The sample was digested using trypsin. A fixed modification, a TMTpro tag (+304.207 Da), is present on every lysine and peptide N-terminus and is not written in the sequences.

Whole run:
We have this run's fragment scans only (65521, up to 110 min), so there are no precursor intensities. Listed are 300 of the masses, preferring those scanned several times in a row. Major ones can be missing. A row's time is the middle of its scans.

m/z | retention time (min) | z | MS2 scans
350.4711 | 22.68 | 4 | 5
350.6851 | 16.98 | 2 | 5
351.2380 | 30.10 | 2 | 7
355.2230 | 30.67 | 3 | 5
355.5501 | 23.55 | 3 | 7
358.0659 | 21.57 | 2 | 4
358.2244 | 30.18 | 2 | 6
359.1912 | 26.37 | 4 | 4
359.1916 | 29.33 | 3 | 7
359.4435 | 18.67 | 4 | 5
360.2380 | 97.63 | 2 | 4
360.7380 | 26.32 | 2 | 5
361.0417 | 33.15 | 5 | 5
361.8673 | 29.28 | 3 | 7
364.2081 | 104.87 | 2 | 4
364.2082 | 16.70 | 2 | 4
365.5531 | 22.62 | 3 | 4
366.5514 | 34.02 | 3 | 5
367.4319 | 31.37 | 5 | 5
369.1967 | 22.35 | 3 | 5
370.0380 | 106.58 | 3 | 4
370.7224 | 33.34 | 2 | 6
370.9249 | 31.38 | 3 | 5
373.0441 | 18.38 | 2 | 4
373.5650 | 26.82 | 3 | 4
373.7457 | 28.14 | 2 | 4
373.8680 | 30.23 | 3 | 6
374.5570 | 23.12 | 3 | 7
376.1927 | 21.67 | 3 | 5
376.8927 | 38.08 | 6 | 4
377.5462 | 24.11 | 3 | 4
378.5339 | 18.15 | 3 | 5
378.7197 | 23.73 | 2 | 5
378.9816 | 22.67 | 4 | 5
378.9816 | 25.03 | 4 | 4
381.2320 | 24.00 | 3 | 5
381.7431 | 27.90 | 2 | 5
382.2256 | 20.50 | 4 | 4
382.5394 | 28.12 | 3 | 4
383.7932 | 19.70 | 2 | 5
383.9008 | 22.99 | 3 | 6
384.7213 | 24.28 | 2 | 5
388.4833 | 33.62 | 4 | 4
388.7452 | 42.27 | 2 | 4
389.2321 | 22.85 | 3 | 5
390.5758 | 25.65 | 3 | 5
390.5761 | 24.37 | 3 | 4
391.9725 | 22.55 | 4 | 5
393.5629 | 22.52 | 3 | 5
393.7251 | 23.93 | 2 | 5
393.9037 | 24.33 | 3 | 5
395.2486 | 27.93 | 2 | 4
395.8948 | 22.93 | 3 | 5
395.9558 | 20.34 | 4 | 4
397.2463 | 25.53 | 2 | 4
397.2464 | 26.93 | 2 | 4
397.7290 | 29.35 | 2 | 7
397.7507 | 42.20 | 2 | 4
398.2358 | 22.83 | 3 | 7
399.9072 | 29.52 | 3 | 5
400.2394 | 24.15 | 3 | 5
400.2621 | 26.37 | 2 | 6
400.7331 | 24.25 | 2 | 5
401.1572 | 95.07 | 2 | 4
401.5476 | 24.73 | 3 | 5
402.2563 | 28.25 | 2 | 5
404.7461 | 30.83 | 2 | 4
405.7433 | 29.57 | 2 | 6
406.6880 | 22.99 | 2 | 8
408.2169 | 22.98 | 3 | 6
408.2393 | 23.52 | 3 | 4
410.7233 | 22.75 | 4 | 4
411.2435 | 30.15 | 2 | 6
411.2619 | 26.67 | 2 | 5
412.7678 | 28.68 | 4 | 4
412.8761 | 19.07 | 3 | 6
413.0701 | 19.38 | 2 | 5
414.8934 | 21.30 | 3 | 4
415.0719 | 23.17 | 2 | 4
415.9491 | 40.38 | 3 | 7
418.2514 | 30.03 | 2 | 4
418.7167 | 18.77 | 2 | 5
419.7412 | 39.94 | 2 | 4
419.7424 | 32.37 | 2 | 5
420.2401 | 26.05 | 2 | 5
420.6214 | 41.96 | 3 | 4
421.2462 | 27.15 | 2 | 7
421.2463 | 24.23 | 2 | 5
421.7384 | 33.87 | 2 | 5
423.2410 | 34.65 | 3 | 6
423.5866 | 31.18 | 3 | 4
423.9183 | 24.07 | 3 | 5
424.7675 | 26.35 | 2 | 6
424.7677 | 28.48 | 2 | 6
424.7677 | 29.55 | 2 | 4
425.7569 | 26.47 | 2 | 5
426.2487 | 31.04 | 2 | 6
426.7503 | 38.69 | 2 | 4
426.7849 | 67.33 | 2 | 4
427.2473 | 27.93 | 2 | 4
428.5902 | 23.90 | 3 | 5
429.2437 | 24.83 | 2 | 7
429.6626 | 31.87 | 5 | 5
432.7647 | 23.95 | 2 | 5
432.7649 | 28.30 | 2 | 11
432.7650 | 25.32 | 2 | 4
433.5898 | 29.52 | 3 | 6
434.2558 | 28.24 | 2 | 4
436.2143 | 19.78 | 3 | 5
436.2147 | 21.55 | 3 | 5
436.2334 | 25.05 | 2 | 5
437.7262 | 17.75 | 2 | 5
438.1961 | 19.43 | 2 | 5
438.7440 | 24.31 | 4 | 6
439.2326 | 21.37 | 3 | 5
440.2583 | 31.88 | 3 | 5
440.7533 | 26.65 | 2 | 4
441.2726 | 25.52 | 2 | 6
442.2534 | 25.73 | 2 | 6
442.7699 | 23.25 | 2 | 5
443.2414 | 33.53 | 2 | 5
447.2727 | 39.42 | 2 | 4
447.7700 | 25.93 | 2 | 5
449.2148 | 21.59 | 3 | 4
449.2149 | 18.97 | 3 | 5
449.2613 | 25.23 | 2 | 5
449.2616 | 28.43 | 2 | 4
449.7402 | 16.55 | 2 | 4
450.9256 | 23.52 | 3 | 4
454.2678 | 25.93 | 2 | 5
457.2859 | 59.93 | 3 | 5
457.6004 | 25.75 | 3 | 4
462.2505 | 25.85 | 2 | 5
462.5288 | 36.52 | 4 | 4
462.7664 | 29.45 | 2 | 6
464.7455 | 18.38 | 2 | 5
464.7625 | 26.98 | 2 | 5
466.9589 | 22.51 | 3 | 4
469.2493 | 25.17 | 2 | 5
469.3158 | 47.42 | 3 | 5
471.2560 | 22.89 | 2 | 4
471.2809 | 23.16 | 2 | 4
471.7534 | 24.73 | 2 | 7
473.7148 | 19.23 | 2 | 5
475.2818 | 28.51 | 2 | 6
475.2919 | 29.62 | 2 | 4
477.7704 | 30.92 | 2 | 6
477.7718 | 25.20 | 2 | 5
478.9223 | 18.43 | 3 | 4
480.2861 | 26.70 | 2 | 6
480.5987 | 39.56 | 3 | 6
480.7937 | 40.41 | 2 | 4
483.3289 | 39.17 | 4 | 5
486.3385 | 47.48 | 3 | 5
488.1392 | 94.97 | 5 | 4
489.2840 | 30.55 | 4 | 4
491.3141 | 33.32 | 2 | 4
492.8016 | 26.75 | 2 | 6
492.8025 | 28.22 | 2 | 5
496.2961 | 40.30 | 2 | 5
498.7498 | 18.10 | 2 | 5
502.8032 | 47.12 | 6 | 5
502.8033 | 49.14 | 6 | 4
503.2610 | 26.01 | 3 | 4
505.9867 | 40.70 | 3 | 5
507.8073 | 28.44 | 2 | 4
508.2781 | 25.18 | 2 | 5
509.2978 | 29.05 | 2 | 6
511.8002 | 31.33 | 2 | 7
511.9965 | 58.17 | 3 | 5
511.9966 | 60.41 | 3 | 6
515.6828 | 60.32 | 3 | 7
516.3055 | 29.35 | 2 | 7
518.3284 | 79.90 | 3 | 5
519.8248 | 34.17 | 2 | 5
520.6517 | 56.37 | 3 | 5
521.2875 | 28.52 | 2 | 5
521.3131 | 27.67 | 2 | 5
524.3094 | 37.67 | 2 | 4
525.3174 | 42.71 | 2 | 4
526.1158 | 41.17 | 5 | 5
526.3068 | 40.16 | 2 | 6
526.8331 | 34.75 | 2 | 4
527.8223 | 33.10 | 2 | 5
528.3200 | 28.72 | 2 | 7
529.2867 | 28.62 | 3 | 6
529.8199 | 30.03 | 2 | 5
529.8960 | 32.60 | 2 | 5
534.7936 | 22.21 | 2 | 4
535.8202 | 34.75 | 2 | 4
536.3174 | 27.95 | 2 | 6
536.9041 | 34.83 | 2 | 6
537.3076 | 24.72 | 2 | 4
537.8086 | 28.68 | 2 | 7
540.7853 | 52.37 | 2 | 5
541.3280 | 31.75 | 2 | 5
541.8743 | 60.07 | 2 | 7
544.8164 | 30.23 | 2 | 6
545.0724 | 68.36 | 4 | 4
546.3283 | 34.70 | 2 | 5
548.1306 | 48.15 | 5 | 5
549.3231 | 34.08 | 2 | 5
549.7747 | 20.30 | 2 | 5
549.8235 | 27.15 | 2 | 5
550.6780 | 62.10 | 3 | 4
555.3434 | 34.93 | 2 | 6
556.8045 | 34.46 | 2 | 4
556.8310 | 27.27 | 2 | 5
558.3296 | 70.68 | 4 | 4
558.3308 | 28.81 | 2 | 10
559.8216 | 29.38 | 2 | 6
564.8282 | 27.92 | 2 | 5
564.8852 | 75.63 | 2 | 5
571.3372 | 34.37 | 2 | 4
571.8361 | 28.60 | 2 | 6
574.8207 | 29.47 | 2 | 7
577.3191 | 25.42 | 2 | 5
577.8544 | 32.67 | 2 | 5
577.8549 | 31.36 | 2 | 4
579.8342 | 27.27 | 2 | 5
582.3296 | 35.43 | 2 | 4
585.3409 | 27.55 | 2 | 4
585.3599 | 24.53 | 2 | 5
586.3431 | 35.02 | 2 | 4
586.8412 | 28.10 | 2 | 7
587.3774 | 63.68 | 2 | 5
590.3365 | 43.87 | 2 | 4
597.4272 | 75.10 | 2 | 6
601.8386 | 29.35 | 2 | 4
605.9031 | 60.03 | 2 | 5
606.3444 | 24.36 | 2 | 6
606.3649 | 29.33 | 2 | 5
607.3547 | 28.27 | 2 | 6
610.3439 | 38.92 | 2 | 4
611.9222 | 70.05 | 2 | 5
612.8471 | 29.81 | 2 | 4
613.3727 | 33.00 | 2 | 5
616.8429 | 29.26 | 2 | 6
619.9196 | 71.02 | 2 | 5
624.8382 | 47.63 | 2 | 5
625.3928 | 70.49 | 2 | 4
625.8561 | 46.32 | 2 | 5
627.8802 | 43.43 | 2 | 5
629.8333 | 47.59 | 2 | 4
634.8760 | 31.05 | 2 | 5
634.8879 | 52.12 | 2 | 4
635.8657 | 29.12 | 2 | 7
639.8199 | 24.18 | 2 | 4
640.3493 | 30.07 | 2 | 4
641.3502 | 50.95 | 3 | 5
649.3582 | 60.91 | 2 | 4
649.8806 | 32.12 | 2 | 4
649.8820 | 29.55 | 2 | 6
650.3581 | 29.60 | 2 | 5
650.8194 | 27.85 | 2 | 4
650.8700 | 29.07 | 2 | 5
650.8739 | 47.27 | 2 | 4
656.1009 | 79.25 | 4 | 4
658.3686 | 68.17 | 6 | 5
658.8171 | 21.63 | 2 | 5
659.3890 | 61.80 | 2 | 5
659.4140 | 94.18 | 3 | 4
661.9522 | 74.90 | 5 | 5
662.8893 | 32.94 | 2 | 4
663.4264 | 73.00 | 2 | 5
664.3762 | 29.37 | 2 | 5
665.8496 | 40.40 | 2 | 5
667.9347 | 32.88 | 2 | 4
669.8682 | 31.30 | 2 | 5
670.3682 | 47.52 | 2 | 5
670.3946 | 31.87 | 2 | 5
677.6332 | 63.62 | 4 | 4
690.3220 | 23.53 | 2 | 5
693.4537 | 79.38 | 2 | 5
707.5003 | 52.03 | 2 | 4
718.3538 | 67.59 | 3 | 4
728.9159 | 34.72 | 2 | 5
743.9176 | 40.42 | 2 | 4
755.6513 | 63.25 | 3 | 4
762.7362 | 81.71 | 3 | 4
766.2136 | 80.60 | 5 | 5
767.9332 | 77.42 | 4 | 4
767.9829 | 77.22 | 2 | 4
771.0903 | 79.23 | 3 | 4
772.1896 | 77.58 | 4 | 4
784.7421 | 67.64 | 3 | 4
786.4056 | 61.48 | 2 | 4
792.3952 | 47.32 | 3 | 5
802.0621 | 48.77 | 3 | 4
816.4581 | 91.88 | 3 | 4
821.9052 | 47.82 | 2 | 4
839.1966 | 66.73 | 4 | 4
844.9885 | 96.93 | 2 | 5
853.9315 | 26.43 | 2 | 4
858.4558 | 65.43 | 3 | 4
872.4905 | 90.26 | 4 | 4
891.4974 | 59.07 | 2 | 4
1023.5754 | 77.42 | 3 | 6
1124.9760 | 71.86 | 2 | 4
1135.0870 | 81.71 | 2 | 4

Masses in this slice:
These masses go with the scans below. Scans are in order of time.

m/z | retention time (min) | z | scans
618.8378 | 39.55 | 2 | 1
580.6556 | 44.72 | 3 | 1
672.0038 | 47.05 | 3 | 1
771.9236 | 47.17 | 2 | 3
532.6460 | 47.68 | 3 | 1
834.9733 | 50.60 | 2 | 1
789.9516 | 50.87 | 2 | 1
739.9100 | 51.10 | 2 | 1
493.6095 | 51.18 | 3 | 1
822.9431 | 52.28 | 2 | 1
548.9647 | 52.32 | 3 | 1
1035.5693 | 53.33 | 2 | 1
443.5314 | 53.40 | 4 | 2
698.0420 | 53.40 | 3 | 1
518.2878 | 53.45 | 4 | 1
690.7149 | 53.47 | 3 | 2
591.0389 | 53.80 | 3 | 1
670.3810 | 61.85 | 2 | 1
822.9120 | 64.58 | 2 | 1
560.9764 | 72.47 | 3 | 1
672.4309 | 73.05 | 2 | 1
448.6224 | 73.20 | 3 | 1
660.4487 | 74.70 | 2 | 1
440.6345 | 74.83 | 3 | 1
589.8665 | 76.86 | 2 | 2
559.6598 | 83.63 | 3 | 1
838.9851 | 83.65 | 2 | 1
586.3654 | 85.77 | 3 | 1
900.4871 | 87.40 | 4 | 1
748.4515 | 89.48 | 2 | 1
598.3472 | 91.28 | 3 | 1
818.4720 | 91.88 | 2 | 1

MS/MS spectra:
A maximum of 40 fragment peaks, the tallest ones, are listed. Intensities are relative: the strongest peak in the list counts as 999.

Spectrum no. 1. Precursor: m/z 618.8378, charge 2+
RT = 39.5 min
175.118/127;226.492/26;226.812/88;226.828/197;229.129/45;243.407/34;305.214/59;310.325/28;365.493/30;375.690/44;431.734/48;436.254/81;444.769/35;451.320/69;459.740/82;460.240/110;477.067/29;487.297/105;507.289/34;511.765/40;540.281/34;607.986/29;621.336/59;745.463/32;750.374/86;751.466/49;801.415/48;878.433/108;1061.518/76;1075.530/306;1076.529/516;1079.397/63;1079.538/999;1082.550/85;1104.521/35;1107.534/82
Fragment assignments: [(175.118, "y1"), (229.129, "y2-NH3"), (305.214, "cleaved tag"), (436.254, "b1"), (487.297, "y4"), (507.289, "b2"), (621.336, "b3"), (750.374, "b4"), (801.415, "y7"), (878.433, "b5")]
Peptide: MANEQIAR (almost certain)

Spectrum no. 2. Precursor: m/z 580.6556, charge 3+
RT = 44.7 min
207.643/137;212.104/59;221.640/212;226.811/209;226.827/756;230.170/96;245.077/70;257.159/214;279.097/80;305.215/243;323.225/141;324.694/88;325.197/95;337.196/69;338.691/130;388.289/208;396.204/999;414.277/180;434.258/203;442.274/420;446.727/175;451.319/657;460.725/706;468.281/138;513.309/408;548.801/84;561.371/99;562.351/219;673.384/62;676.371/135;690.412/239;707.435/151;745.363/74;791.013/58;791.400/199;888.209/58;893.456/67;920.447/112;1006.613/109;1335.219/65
Fragment assignments: [(221.640, "b1++"), (245.077, "int. DE"), (257.159, "b2++"), (279.097, "int. YD"), (305.215, "cleaved tag"), (338.691, "b3++"), (396.204, "b4++"), (414.277, "a1"), (442.274, "b1"), (451.319, "y1"), (460.725, "b5++"), (513.309, "b2"), (561.371, "y2-H2O"), (562.351, "y2-NH3"), (676.371, "b3"), (690.412, "y3-NH3"), (707.435, "y3"), (791.400, "b4"), (920.447, "b5")]
Peptide: HAYDELQQK (almost certain)

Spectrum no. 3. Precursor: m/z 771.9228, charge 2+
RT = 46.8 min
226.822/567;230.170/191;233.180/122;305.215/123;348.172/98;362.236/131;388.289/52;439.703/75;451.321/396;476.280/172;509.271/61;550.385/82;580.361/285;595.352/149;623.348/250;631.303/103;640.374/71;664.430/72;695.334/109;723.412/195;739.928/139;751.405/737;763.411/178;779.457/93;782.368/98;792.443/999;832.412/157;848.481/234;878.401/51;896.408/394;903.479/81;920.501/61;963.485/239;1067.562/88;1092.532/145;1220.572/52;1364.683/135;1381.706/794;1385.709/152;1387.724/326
Fragment assignments: [(305.215, "cleaved tag"), (362.236, "b1"), (451.321, "y1"), (476.280, "b2"), (580.361, "y2"), (595.352, "a3"), (623.348, "b3"), (723.412, "a4"), (751.405, "b4"), (763.411, "prec-NH3++"), (792.443, "y4"), (903.479, "y5-NH3"), (920.501, "y5"), (963.485, "b6"), (1067.562, "y6"), (1092.532, "b7")]
Peptide: GNFQPDEK (almost certain)

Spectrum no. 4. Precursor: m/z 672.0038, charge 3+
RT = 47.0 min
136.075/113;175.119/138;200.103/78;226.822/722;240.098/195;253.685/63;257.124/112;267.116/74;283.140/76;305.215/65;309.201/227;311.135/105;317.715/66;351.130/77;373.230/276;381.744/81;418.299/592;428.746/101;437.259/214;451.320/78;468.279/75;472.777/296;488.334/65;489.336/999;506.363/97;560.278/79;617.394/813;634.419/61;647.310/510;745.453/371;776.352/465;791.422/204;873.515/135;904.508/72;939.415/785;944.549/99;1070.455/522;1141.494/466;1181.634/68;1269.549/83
Fragment assignments: [(136.075, "immonium Y"), (175.119, "y1"), (200.103, "int. AQ"), (257.124, "int. QQ"), (305.215, "cleaved tag"), (418.299, "b1"), (489.336, "b2"), (560.278, "y4"), (617.394, "b3"), (647.310, "y5"), (745.453, "b4"), (776.352, "y6"), (873.515, "b5"), (939.415, "y7"), (944.549, "b6"), (1070.455, "y8"), (1141.494, "y9"), (1269.549, "y10")]
Peptide: LAQQQAMYESQQER (almost certain)

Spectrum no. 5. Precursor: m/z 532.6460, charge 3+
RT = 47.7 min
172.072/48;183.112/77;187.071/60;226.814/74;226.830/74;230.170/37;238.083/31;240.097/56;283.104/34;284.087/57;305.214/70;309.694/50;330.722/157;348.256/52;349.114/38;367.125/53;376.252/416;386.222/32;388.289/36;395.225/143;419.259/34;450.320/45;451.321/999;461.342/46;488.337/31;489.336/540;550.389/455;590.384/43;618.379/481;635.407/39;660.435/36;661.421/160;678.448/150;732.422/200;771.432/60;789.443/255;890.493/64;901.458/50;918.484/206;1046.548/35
Fragment assignments: [(172.072, "int. NG"), (187.071, "int. GE"), (305.214, "cleaved tag"), (348.256, "a1"), (376.252, "b1"), (451.321, "y1"), (461.342, "a2"), (489.336, "b2"), (550.389, "y2"), (590.384, "a3"), (618.379, "b3"), (660.435, "y3-H2O"), (661.421, "y3-NH3"), (678.448, "y3"), (732.422, "b4"), (771.432, "b5-H2O"), (789.443, "b5"), (890.493, "a6"), (901.458, "b6-NH3"), (918.484, "b6"), (1046.548, "b7")]
Peptide: ALENGEQVK (almost certain)

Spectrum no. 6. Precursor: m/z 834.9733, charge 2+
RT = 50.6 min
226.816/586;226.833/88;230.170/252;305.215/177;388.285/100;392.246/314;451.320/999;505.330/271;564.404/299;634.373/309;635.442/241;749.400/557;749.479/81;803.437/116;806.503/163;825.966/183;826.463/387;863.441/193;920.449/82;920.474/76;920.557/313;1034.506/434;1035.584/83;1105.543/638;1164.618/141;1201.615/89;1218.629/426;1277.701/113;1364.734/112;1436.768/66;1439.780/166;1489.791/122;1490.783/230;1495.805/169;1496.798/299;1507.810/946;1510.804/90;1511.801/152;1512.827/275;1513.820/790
Fragment assignments: [(305.215, "cleaved tag"), (392.246, "b1"), (451.320, "y1"), (505.330, "b2"), (564.404, "y2"), (634.373, "b3"), (635.442, "y3"), (749.400, "b4"), (749.479, "y4"), (806.503, "y5"), (825.966, "prec-H2O++"), (826.463, "prec-NH3++"), (863.441, "b5"), (920.557, "y6"), (1034.506, "b7"), (1035.584, "y7"), (1105.543, "b8"), (1164.618, "y8"), (1218.629, "b9"), (1277.701, "y9")]
Peptide: SLEDNGNAIK (almost certain)

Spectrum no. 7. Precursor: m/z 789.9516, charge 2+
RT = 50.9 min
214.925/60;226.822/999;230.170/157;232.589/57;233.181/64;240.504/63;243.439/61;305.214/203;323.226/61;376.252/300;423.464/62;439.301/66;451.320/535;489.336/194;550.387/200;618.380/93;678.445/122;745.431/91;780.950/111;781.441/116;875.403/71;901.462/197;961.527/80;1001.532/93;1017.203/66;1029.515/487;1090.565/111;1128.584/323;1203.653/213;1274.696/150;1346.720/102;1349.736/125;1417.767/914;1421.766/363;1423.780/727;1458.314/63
Against scan 5, the neutral mass is about 17.03 Da lighter. Recurring here: scan 5's b1, b2, b3, y1, y2 and y3. Shifted by that mass: that scan's b6 to 901.462, b7 to 1029.515.
Fragment assignments: [(305.214, "cleaved tag"), (376.252, "b1"), (451.320, "y1"), (489.336, "b2"), (550.387, "y2"), (618.380, "b3"), (678.445, "y3"), (780.950, "prec-H2O++"), (781.441, "prec-NH3++"), (901.462, "b6"), (961.527, "y6"), (1029.515, "b7"), (1090.565, "y7"), (1128.584, "b8"), (1203.653, "y8")]
Peptide: ALEN(-17.03)GEQVK (more likely than not)

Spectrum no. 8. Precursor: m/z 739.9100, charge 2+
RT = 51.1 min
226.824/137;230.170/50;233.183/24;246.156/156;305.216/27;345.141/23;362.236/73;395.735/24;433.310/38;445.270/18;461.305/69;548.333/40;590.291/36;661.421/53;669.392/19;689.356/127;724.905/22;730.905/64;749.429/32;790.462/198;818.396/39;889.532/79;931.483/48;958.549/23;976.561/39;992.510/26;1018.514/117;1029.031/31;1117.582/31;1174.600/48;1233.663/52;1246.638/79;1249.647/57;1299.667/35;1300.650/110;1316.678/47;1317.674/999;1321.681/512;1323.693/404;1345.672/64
Fragment assignments: [(246.156, "y2"), (305.216, "cleaved tag"), (345.141, "int. SQE"), (362.236, "b1"), (433.310, "a2"), (461.305, "b2"), (548.333, "b3"), (590.291, "y5"), (661.421, "b4"), (689.356, "y6"), (730.905, "prec-H2O++"), (790.462, "b5"), (818.396, "y7"), (889.532, "b6"), (931.483, "y8"), (958.549, "b7-H2O"), (976.561, "b7"), (1018.514, "y9"), (1117.582, "y10"), (1233.663, "b9")]
Peptide: GVSLEVSQEAR (almost certain)

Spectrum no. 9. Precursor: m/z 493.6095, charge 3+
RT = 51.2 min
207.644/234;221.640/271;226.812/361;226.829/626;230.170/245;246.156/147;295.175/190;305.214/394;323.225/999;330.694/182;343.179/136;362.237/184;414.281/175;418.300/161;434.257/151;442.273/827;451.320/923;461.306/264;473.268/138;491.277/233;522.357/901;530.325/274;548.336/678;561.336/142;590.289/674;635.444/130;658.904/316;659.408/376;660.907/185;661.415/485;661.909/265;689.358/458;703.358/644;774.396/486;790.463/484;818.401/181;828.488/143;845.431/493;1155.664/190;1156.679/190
The same neutral mass as scan 8, in a different charge state and at about the same time. The peaks in common include that scan's b2, b3, b4, b5, y2, y5, y6 and y7.
Fragment assignments: [(246.156, "y2"), (305.214, "cleaved tag"), (362.237, "b1"), (461.306, "b2"), (530.325, "b3-H2O"), (548.336, "b3"), (590.289, "y5"), (661.415, "b4"), (689.358, "y6"), (790.463, "b5"), (818.401, "y7")]
Peptide: GVSLEVSQEAR (almost certain)

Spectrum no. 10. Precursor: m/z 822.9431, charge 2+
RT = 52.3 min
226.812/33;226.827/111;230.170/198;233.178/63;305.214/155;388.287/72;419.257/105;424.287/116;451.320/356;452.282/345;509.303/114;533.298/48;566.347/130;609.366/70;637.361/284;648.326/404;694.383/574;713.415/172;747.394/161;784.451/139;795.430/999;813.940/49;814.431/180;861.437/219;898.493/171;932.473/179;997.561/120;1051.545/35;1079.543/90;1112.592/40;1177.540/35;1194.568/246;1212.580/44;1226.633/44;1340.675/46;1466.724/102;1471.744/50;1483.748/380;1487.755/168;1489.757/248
Fragment assignments: [(305.214, "cleaved tag"), (419.257, "b1"), (451.320, "y1"), (533.298, "b2"), (566.347, "y2"), (648.326, "b3"), (713.415, "y3"), (747.394, "b4"), (784.451, "y4"), (813.940, "prec-H2O++"), (814.431, "prec-NH3++"), (861.437, "b5"), (898.493, "y5"), (932.473, "b6"), (997.561, "y6"), (1051.545, "a7"), (1079.543, "b7"), (1112.592, "y7"), (1177.540, "b8-NH3"), (1194.568, "b8"), (1226.633, "y8")]
Peptide: NNDVNAFDK (almost certain)

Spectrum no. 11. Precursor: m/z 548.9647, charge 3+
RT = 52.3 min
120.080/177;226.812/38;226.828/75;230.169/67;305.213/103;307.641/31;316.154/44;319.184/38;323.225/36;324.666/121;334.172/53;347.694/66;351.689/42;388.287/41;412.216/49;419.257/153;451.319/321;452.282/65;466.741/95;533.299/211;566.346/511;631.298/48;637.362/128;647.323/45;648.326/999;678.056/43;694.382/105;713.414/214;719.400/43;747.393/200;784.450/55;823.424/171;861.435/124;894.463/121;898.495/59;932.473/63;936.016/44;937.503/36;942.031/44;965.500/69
Same neutral mass as scan 10, at another charge and at about the same time. Shared peaks include scan 10's b4, b5, b6, y1, y2, y3, y4 and y5.
Fragment assignments: [(120.080, "immonium F"), (305.213, "cleaved tag"), (419.257, "b1"), (451.319, "y1"), (533.299, "b2"), (566.346, "y2"), (631.298, "b3-NH3"), (648.326, "b3"), (713.414, "y3"), (719.400, "a4"), (747.393, "b4"), (784.450, "y4"), (861.435, "b5"), (898.495, "y5"), (932.473, "b6")]
Peptide: NNDVNAFDK (almost certain)

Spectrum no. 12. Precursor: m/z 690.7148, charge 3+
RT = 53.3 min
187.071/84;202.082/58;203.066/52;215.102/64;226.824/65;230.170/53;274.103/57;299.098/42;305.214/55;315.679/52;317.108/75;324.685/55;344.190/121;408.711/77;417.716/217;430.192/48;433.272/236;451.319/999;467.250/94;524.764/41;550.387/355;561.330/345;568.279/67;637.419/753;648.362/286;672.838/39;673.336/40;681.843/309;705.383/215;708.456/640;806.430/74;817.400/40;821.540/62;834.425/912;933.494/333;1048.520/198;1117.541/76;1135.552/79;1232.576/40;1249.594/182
Fragment assignments: [(187.071, "int. GE"), (202.082, "int. SN"), (203.066, "int. DS"), (215.102, "int. VD"), (274.103, "int. SGE"), (299.098, "int. DSN-H2O"), (305.214, "cleaved tag"), (317.108, "int. DSN"), (430.192, "int. DSNL"), (433.272, "b1"), (451.319, "y1"), (550.387, "y2"), (561.330, "b2"), (637.419, "y3"), (648.362, "b3"), (705.383, "b4"), (708.456, "y4"), (806.430, "a5"), (817.400, "b5-NH3"), (821.540, "y5"), (834.425, "b5"), (933.494, "b6"), (1048.520, "b7"), (1117.541, "b8-H2O"), (1135.552, "b8"), (1232.576, "b9-NH3"), (1249.594, "b9")]
Peptide: QQSGEVDSNLASVK (almost certain)

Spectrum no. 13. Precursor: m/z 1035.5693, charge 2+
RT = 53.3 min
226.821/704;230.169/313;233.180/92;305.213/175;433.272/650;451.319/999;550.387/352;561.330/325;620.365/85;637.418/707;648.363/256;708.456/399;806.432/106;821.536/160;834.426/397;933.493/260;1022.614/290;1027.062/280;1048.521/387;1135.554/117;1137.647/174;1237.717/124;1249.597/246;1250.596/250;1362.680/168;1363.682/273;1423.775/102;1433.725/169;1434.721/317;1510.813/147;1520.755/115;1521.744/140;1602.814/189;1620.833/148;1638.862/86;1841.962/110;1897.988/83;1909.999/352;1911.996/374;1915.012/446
The same neutral mass as scan 12, at another charge and at about the same time. The peaks in common include scan 12's b7, b8, b9, y1, y2, y3, y4 and y5.
Fragment assignments: [(305.213, "cleaved tag"), (433.272, "b1"), (451.319, "y1"), (550.387, "y2"), (561.330, "b2"), (620.365, "a3"), (637.418, "y3"), (648.363, "b3"), (708.456, "y4"), (806.432, "a5"), (821.536, "y5"), (834.426, "b5"), (933.493, "b6"), (1022.614, "y7"), (1027.062, "prec-NH3++"), (1048.521, "b7"), (1135.554, "b8"), (1137.647, "y8"), (1249.597, "b9"), (1250.596, "b9 isotope"), (1362.680, "b10"), (1363.682, "b10 isotope"), (1433.725, "b11"), (1520.755, "b12"), (1620.833, "y13-NH3")]
Peptide: QQSGEVDSNLASVK (almost certain)

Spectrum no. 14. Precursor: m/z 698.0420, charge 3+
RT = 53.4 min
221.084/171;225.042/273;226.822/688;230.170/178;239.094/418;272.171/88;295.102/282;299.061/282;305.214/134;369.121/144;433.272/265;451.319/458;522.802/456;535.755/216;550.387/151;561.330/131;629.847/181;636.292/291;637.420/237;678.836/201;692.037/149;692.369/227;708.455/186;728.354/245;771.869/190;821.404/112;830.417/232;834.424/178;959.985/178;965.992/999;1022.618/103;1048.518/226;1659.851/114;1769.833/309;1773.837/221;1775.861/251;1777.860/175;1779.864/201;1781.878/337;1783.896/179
Against scan 13, the neutral mass is about 21.98 Da heavier. Recurring here: that scan's b1, b2, b5, y1, y2, y3, y4 and y7.
Fragment assignments: [(305.214, "cleaved tag"), (433.272, "b1"), (451.319, "y1"), (550.387, "y2"), (561.330, "b2"), (629.847, "y9++"), (637.420, "y3"), (692.037, "prec-H2O+++"), (692.369, "prec-NH3+++"), (708.455, "y4"), (834.424, "b5"), (1022.618, "y7"), (1659.851, "y13")]
Peptide: QQSGEVDSNLASVK plus a sodium ion in place of a proton (+21.982 Da), site not determined (highly likely)

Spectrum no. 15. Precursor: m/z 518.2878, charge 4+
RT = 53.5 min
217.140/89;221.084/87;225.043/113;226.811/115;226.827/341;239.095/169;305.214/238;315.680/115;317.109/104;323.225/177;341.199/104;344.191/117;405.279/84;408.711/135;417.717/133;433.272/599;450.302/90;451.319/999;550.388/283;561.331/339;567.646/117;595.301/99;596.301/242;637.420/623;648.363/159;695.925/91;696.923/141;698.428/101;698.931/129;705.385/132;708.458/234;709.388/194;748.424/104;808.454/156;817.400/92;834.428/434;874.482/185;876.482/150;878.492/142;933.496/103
Same neutral mass as scan 12, in a different charge state and at about the same time. Recurring here: scan 12's b3, b4, b5, b6, y1, y2, y3 and y4.
Fragment assignments: [(305.214, "cleaved tag"), (317.109, "int. DSN"), (405.279, "a1"), (433.272, "b1"), (451.319, "y1"), (550.388, "y2"), (561.331, "b2"), (637.420, "y3"), (648.363, "b3"), (705.385, "b4"), (708.458, "y4"), (817.400, "b5-NH3"), (834.428, "b5"), (933.496, "b6")]
Peptide: QQSGEVDSNLASVK (almost certain)

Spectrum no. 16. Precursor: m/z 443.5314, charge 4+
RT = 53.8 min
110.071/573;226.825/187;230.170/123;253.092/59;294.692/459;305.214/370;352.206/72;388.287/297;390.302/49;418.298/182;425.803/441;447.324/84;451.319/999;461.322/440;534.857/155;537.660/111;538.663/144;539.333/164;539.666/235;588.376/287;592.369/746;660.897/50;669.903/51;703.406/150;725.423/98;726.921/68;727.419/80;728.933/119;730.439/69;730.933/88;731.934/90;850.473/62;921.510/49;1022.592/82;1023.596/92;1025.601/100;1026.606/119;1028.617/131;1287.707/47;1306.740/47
Fragment assignments: [(110.071, "immonium H"), (253.092, "int. DH"), (294.692, "y2++"), (305.214, "cleaved tag"), (352.206, "y3++"), (390.302, "a1"), (418.298, "b1"), (425.803, "b2++"), (451.319, "y1"), (461.322, "b3++"), (534.857, "b4++"), (588.376, "y2"), (592.369, "b5++"), (660.897, "b6++"), (703.406, "y3"), (850.473, "y4"), (921.510, "y5")]
Peptide: LKAFDHK (almost certain)

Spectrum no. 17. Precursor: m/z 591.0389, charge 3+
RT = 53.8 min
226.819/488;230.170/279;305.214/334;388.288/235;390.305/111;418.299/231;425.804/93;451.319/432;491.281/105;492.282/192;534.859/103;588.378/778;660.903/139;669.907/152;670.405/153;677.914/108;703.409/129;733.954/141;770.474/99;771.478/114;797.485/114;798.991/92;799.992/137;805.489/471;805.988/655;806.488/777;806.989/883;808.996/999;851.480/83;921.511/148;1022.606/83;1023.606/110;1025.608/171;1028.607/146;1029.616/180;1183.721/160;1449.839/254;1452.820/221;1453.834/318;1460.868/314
Same neutral mass as scan 16, in a different charge state and at about the same time. The peaks in common include scan 16's b1, b2++, b4++, b6++, y1, y2, y3 and y5.
Fragment assignments: [(305.214, "cleaved tag"), (390.305, "a1"), (418.299, "b1"), (425.804, "b2++"), (451.319, "y1"), (534.859, "b4++"), (588.378, "y2"), (660.903, "b6++"), (703.409, "y3"), (921.511, "y5")]
Peptide: LKAFDHK (almost certain)

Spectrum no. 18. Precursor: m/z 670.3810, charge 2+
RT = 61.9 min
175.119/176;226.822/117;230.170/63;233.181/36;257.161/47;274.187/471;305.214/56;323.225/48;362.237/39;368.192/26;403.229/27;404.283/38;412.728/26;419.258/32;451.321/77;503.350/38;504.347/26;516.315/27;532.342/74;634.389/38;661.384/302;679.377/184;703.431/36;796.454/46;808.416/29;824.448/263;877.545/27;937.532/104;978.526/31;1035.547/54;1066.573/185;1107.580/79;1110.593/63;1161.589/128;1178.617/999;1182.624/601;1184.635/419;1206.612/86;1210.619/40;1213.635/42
Fragment assignments: [(175.119, "y1"), (257.161, "y2-NH3"), (274.187, "y2"), (305.214, "cleaved tag"), (362.237, "b1"), (403.229, "y3"), (419.258, "b2"), (504.347, "a3"), (516.315, "y4"), (532.342, "b3"), (661.384, "b4"), (679.377, "y5"), (796.454, "a5"), (808.416, "y6"), (824.448, "b5"), (937.532, "b6"), (978.526, "y8"), (1066.573, "b7")]
Peptide: GGIEYIEVR (almost certain)

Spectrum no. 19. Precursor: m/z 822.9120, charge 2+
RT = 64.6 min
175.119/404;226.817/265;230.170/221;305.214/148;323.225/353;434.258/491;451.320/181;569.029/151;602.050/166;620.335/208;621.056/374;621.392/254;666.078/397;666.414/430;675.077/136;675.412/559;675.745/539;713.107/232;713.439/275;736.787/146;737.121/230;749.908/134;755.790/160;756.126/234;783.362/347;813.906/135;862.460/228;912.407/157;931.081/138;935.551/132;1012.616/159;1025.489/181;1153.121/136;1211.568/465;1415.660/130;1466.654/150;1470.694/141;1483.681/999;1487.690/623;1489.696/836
Fragment assignments: [(175.119, "y1"), (305.214, "cleaved tag"), (434.258, "b1"), (620.335, "b2"), (783.362, "y7"), (813.906, "prec-H2O++"), (862.460, "b4"), (912.407, "y8"), (1025.489, "y9"), (1211.568, "y10"), (1470.694, "b10")]
Peptide: EWLETTGAYDR (almost certain)

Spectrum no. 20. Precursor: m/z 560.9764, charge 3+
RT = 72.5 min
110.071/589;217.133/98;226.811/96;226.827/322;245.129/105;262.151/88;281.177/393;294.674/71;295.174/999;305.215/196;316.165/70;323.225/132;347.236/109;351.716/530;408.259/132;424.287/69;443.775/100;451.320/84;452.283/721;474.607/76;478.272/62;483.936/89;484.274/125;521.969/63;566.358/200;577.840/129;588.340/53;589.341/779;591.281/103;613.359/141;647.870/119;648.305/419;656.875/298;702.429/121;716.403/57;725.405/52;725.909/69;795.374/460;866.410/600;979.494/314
Fragment assignments: [(110.071, "immonium H"), (262.151, "y2"), (295.174, "b2++"), (305.215, "cleaved tag"), (351.716, "b3++"), (408.259, "b4++"), (424.287, "a1"), (443.775, "b5++"), (452.283, "b1"), (589.341, "b2"), (591.281, "y6"), (648.305, "y7"), (702.429, "b3"), (795.374, "y8"), (866.410, "y9"), (979.494, "y10")]
Peptide: FHLLAFGGSQGSR (almost certain)

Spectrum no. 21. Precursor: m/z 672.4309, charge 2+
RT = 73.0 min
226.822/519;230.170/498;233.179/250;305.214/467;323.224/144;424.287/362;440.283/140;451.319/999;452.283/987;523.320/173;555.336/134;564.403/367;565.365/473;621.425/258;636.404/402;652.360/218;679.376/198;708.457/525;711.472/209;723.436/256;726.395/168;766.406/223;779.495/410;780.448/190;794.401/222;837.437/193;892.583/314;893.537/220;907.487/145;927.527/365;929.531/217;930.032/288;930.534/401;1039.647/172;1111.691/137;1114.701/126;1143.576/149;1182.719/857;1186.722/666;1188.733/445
Fragment assignments: [(305.214, "cleaved tag"), (424.287, "a1"), (451.319, "y1"), (452.283, "b1"), (564.403, "y2"), (565.365, "b2"), (621.425, "y3"), (636.404, "b3"), (708.457, "y4"), (723.436, "b4"), (779.495, "y5"), (892.583, "y6"), (893.537, "b6")]
Peptide: FLASGLK (almost certain)

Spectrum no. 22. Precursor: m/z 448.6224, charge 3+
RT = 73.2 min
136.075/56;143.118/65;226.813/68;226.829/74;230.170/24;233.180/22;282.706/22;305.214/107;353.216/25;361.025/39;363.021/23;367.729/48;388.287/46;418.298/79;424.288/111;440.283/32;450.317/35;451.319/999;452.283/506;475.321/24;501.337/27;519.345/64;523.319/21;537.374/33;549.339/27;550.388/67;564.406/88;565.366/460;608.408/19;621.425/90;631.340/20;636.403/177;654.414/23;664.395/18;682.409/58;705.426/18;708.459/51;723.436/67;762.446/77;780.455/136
The same neutral mass as scan 21, at another charge and at about the same time. Shared peaks include scan 21's b1, b2, b3, b4, y1, y2, y3 and y4.
Fragment assignments: [(282.706, "y2++"), (305.214, "cleaved tag"), (424.288, "a1"), (451.319, "y1"), (452.283, "b1"), (537.374, "a2"), (564.406, "y2"), (565.366, "b2"), (608.408, "a3"), (621.425, "y3"), (636.403, "b3"), (705.426, "b4-H2O"), (708.459, "y4"), (723.436, "b4"), (762.446, "b5-H2O"), (780.455, "b5")]
Peptide: FLASGLK (almost certain)

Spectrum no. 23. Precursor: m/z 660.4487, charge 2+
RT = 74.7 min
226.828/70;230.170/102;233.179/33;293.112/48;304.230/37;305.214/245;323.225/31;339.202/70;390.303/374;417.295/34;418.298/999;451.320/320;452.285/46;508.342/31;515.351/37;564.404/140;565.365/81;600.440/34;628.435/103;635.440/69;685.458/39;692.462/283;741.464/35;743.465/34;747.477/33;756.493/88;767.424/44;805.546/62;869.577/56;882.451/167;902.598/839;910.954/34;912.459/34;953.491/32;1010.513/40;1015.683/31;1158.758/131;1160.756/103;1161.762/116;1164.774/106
Fragment assignments: [(305.214, "cleaved tag"), (339.202, "int. PIGA"), (390.303, "a1"), (418.298, "b1"), (451.320, "y1"), (452.285, "int. PIGAI"), (515.351, "b2"), (564.404, "y2"), (600.440, "a3"), (628.435, "b3"), (635.440, "y3"), (685.458, "b4"), (692.462, "y4"), (756.493, "b5"), (805.546, "y5"), (869.577, "b6"), (902.598, "y6")]
Peptide: LPIGAIK (almost certain)

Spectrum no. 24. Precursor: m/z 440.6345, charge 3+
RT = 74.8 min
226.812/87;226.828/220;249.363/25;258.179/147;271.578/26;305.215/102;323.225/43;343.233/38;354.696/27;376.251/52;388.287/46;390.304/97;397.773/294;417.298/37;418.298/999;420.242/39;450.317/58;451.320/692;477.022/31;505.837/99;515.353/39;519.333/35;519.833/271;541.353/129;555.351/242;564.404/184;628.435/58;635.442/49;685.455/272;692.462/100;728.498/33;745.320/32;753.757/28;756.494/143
Same neutral mass as scan 23, in a different charge state and at about the same time. Recurring here: that scan's b2, b3, b4, b5, y1, y2, y3 and y4.
Fragment assignments: [(305.215, "cleaved tag"), (390.304, "a1"), (418.298, "b1"), (451.320, "y1"), (515.353, "b2"), (564.404, "y2"), (628.435, "b3"), (635.442, "y3"), (685.455, "b4"), (692.462, "y4"), (728.498, "a5"), (756.494, "b5")]
Peptide: LPIGAIK (almost certain)

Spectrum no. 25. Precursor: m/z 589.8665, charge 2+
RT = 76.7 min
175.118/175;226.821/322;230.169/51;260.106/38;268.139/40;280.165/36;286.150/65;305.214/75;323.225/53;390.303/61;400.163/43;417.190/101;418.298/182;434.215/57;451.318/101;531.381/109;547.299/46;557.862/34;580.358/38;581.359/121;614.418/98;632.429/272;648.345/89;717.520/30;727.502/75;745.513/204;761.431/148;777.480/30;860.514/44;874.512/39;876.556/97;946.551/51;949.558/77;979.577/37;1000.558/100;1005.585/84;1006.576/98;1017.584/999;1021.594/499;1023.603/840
Fragment assignments: [(175.118, "y1"), (286.150, "y2-NH3"), (305.214, "cleaved tag"), (390.303, "a1"), (417.190, "y3-NH3"), (418.298, "b1"), (434.215, "y3"), (531.381, "b2"), (547.299, "y4"), (614.418, "b3-H2O"), (632.429, "b3"), (648.345, "y5"), (717.520, "a4"), (727.502, "b4-H2O"), (745.513, "b4"), (761.431, "y6"), (876.556, "b5")]
Peptide: LLTIMQR (almost certain)

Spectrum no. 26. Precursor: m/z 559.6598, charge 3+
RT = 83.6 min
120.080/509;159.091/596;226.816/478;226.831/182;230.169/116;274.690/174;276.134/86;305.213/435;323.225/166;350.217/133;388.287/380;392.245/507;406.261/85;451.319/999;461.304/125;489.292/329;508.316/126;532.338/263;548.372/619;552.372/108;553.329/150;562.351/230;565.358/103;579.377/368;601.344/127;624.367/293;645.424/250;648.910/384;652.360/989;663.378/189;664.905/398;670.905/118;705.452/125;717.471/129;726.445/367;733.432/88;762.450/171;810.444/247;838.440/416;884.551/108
Fragment assignments: [(120.080, "immonium F"), (159.091, "immonium W"), (276.134, "int. FQ"), (305.213, "cleaved tag"), (392.245, "b1"), (451.319, "y1"), (461.304, "a2"), (562.351, "y2-NH3"), (579.377, "y2"), (624.367, "a3"), (652.360, "b3"), (726.445, "y3"), (810.444, "a4"), (838.440, "b4")]
Peptide: SPYWIFQK (almost certain)

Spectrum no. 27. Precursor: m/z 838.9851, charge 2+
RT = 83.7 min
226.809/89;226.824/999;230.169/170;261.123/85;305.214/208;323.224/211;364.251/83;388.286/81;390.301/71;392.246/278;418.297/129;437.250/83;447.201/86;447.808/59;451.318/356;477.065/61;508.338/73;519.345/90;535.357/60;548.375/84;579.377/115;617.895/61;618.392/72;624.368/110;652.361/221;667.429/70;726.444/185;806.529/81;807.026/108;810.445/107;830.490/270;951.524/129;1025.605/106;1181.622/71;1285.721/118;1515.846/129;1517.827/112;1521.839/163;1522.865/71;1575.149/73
The same neutral mass as scan 26, in a different charge state and at about the same time. Recurring here: that scan's b1, b3, y1, y2 and y3.
Fragment assignments: [(305.214, "cleaved tag"), (364.251, "a1"), (392.246, "b1"), (447.201, "int. PYW"), (451.318, "y1"), (579.377, "y2"), (624.368, "a3"), (652.361, "b3"), (726.444, "y3"), (951.524, "b5"), (1025.605, "y5"), (1285.721, "y7")]
Peptide: SPYWIFQK (almost certain)

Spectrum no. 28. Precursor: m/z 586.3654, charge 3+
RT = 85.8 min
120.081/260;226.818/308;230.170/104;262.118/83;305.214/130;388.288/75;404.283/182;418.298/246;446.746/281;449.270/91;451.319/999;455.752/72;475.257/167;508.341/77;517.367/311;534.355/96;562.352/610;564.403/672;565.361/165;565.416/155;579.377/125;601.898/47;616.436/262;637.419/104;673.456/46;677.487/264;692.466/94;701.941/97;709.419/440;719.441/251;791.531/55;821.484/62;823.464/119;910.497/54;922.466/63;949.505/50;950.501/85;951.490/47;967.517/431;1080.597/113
Fragment assignments: [(120.081, "immonium F"), (262.118, "int. FN"), (305.214, "cleaved tag"), (449.270, "b2"), (451.319, "y1"), (534.355, "a3"), (562.352, "b3"), (564.403, "y2"), (677.487, "y3"), (709.419, "b4"), (823.464, "b5"), (910.497, "b6"), (949.505, "b7-H2O"), (967.517, "b7"), (1080.597, "b8")]
Peptide: SGLFNSGLLLK (almost certain)

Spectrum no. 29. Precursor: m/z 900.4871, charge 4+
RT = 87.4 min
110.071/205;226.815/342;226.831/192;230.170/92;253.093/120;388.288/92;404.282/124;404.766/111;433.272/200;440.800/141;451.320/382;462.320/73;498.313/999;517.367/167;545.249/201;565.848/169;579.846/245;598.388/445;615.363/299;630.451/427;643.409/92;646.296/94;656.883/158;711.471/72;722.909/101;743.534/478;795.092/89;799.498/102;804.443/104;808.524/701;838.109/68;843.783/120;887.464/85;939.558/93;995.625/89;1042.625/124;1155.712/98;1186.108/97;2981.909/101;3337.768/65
Fragment assignments: [(110.071, "immonium H"), (253.093, "int. HD"), (404.282, "b1"), (404.766, "y4++"), (440.800, "b5++"), (451.320, "y1"), (498.313, "b6++"), (517.367, "b2"), (579.846, "b7++"), (598.388, "y2"), (615.363, "b8++"), (630.451, "b3"), (656.883, "b9-H2O++"), (711.471, "y3"), (722.909, "b10++"), (743.534, "b4"), (804.443, "b11++"), (808.524, "y4"), (843.783, "b16+++"), (887.464, "b17+++"), (939.558, "y5"), (995.625, "b6")]
Peptide: VLLLHDYATNYNMKDEMMPIFK (almost certain)

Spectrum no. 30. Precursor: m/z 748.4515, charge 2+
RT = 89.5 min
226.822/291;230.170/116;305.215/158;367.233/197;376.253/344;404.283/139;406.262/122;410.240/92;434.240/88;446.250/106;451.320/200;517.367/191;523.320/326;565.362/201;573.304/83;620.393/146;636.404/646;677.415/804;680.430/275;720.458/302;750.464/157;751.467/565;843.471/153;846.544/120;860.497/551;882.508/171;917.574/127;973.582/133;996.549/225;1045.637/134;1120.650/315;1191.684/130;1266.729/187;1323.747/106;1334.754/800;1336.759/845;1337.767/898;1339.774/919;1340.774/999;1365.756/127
Fragment assignments: [(305.215, "cleaved tag"), (376.253, "b1"), (410.240, "int. PLAQ"), (434.240, "y3-NH3"), (523.320, "b2"), (573.304, "int. PLAQY"), (636.404, "b3"), (843.471, "y7-NH3"), (846.544, "b5"), (860.497, "y7"), (917.574, "b6"), (973.582, "y8"), (1045.637, "b7"), (1120.650, "y9")]
Peptide: AFLPLAQYLR (almost certain)
Probable co-eluting peptide: VLYAMNVLGNDWNK/3 at m/z 749.08, with y1 451.320, b2 517.367, y2 565.362, b3 680.430, b4 751.467, b5 882.508, b6 996.549

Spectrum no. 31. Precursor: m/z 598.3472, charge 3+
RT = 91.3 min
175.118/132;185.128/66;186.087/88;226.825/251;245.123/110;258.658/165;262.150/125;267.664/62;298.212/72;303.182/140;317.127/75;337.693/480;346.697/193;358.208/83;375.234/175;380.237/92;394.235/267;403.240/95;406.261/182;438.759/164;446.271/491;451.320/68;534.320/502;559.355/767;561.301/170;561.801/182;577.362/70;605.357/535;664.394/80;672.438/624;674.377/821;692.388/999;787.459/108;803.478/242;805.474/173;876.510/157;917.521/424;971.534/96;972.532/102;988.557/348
Fragment assignments: [(175.118, "y1"), (185.128, "int. IA"), (186.087, "int. AN"), (245.123, "y2-NH3"), (262.150, "y2"), (298.212, "int. LLA"), (317.127, "int. ANM"), (358.208, "y3-NH3"), (375.234, "y3"), (406.261, "b1"), (446.271, "y4"), (534.320, "b2"), (559.355, "y5"), (577.362, "a3"), (605.357, "b3"), (664.394, "a4"), (672.438, "y6"), (674.377, "b4-H2O"), (692.388, "b4"), (787.459, "b5-H2O"), (803.478, "y7"), (805.474, "b5"), (876.510, "b6"), (917.521, "y8"), (971.534, "y9-NH3"), (972.532, "b7-H2O"), (988.557, "y9")]
Peptide: TQASIANMLLALSR (almost certain)

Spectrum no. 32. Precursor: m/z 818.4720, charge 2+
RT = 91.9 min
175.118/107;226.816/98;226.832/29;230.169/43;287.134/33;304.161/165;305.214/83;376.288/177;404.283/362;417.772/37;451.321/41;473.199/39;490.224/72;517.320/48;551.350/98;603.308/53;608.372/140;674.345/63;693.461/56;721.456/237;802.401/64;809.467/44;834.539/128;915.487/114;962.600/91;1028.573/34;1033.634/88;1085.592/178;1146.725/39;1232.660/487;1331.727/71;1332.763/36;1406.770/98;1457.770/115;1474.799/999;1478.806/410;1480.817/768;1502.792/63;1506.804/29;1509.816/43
Fragment assignments: [(175.118, "y1"), (287.134, "y2-NH3"), (304.161, "y2"), (305.214, "cleaved tag"), (376.288, "a1"), (404.283, "b1"), (473.199, "y4-NH3"), (490.224, "y4"), (551.350, "b2"), (603.308, "y5"), (608.372, "b3"), (674.345, "y6"), (693.461, "a4"), (721.456, "b4"), (802.401, "y7"), (809.467, "prec-H2O++"), (834.539, "b5"), (915.487, "y8"), (962.600, "b6"), (1028.573, "y9"), (1033.634, "b7"), (1085.592, "y10"), (1146.725, "b8"), (1232.660, "y11")]
Peptide: VFGILQALGEER (almost certain)

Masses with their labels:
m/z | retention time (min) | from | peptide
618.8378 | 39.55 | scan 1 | MANEQIAR
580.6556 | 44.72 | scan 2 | HAYDELQQK
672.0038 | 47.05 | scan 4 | LAQQQAMYESQQER
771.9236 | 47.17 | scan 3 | GNFQPDEK
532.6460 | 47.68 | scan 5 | ALENGEQVK
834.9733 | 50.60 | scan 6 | SLEDNGNAIK
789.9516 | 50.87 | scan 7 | ALEN(-17.03)GEQVK (uncertain)
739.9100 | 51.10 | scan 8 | GVSLEVSQEAR
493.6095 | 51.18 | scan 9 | GVSLEVSQEAR
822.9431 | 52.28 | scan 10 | NNDVNAFDK
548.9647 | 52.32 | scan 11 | NNDVNAFDK
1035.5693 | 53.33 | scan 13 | QQSGEVDSNLASVK
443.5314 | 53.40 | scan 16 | LKAFDHK
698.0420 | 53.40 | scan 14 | QQSGEVDSNLASVK and a sodium ion in place of a proton (+21.982 Da), position not fixed by the fragments
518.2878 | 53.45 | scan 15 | QQSGEVDSNLASVK
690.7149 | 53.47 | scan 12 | QQSGEVDSNLASVK
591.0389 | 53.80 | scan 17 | LKAFDHK
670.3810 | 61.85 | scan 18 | GGIEYIEVR
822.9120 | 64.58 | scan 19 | EWLETTGAYDR
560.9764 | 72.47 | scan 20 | FHLLAFGGSQGSR
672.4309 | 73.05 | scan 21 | FLASGLK
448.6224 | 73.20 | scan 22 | FLASGLK
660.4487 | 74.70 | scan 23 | LPIGAIK
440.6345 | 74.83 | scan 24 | LPIGAIK
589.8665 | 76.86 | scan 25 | LLTIMQR
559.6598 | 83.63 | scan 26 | SPYWIFQK
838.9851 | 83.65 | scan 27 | SPYWIFQK
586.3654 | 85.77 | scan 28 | SGLFNSGLLLK
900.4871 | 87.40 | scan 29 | VLLLHDYATNYNMKDEMMPIFK
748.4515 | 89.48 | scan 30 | AFLPLAQYLR
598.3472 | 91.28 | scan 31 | TQASIANMLLALSR
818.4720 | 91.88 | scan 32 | VFGILQALGEER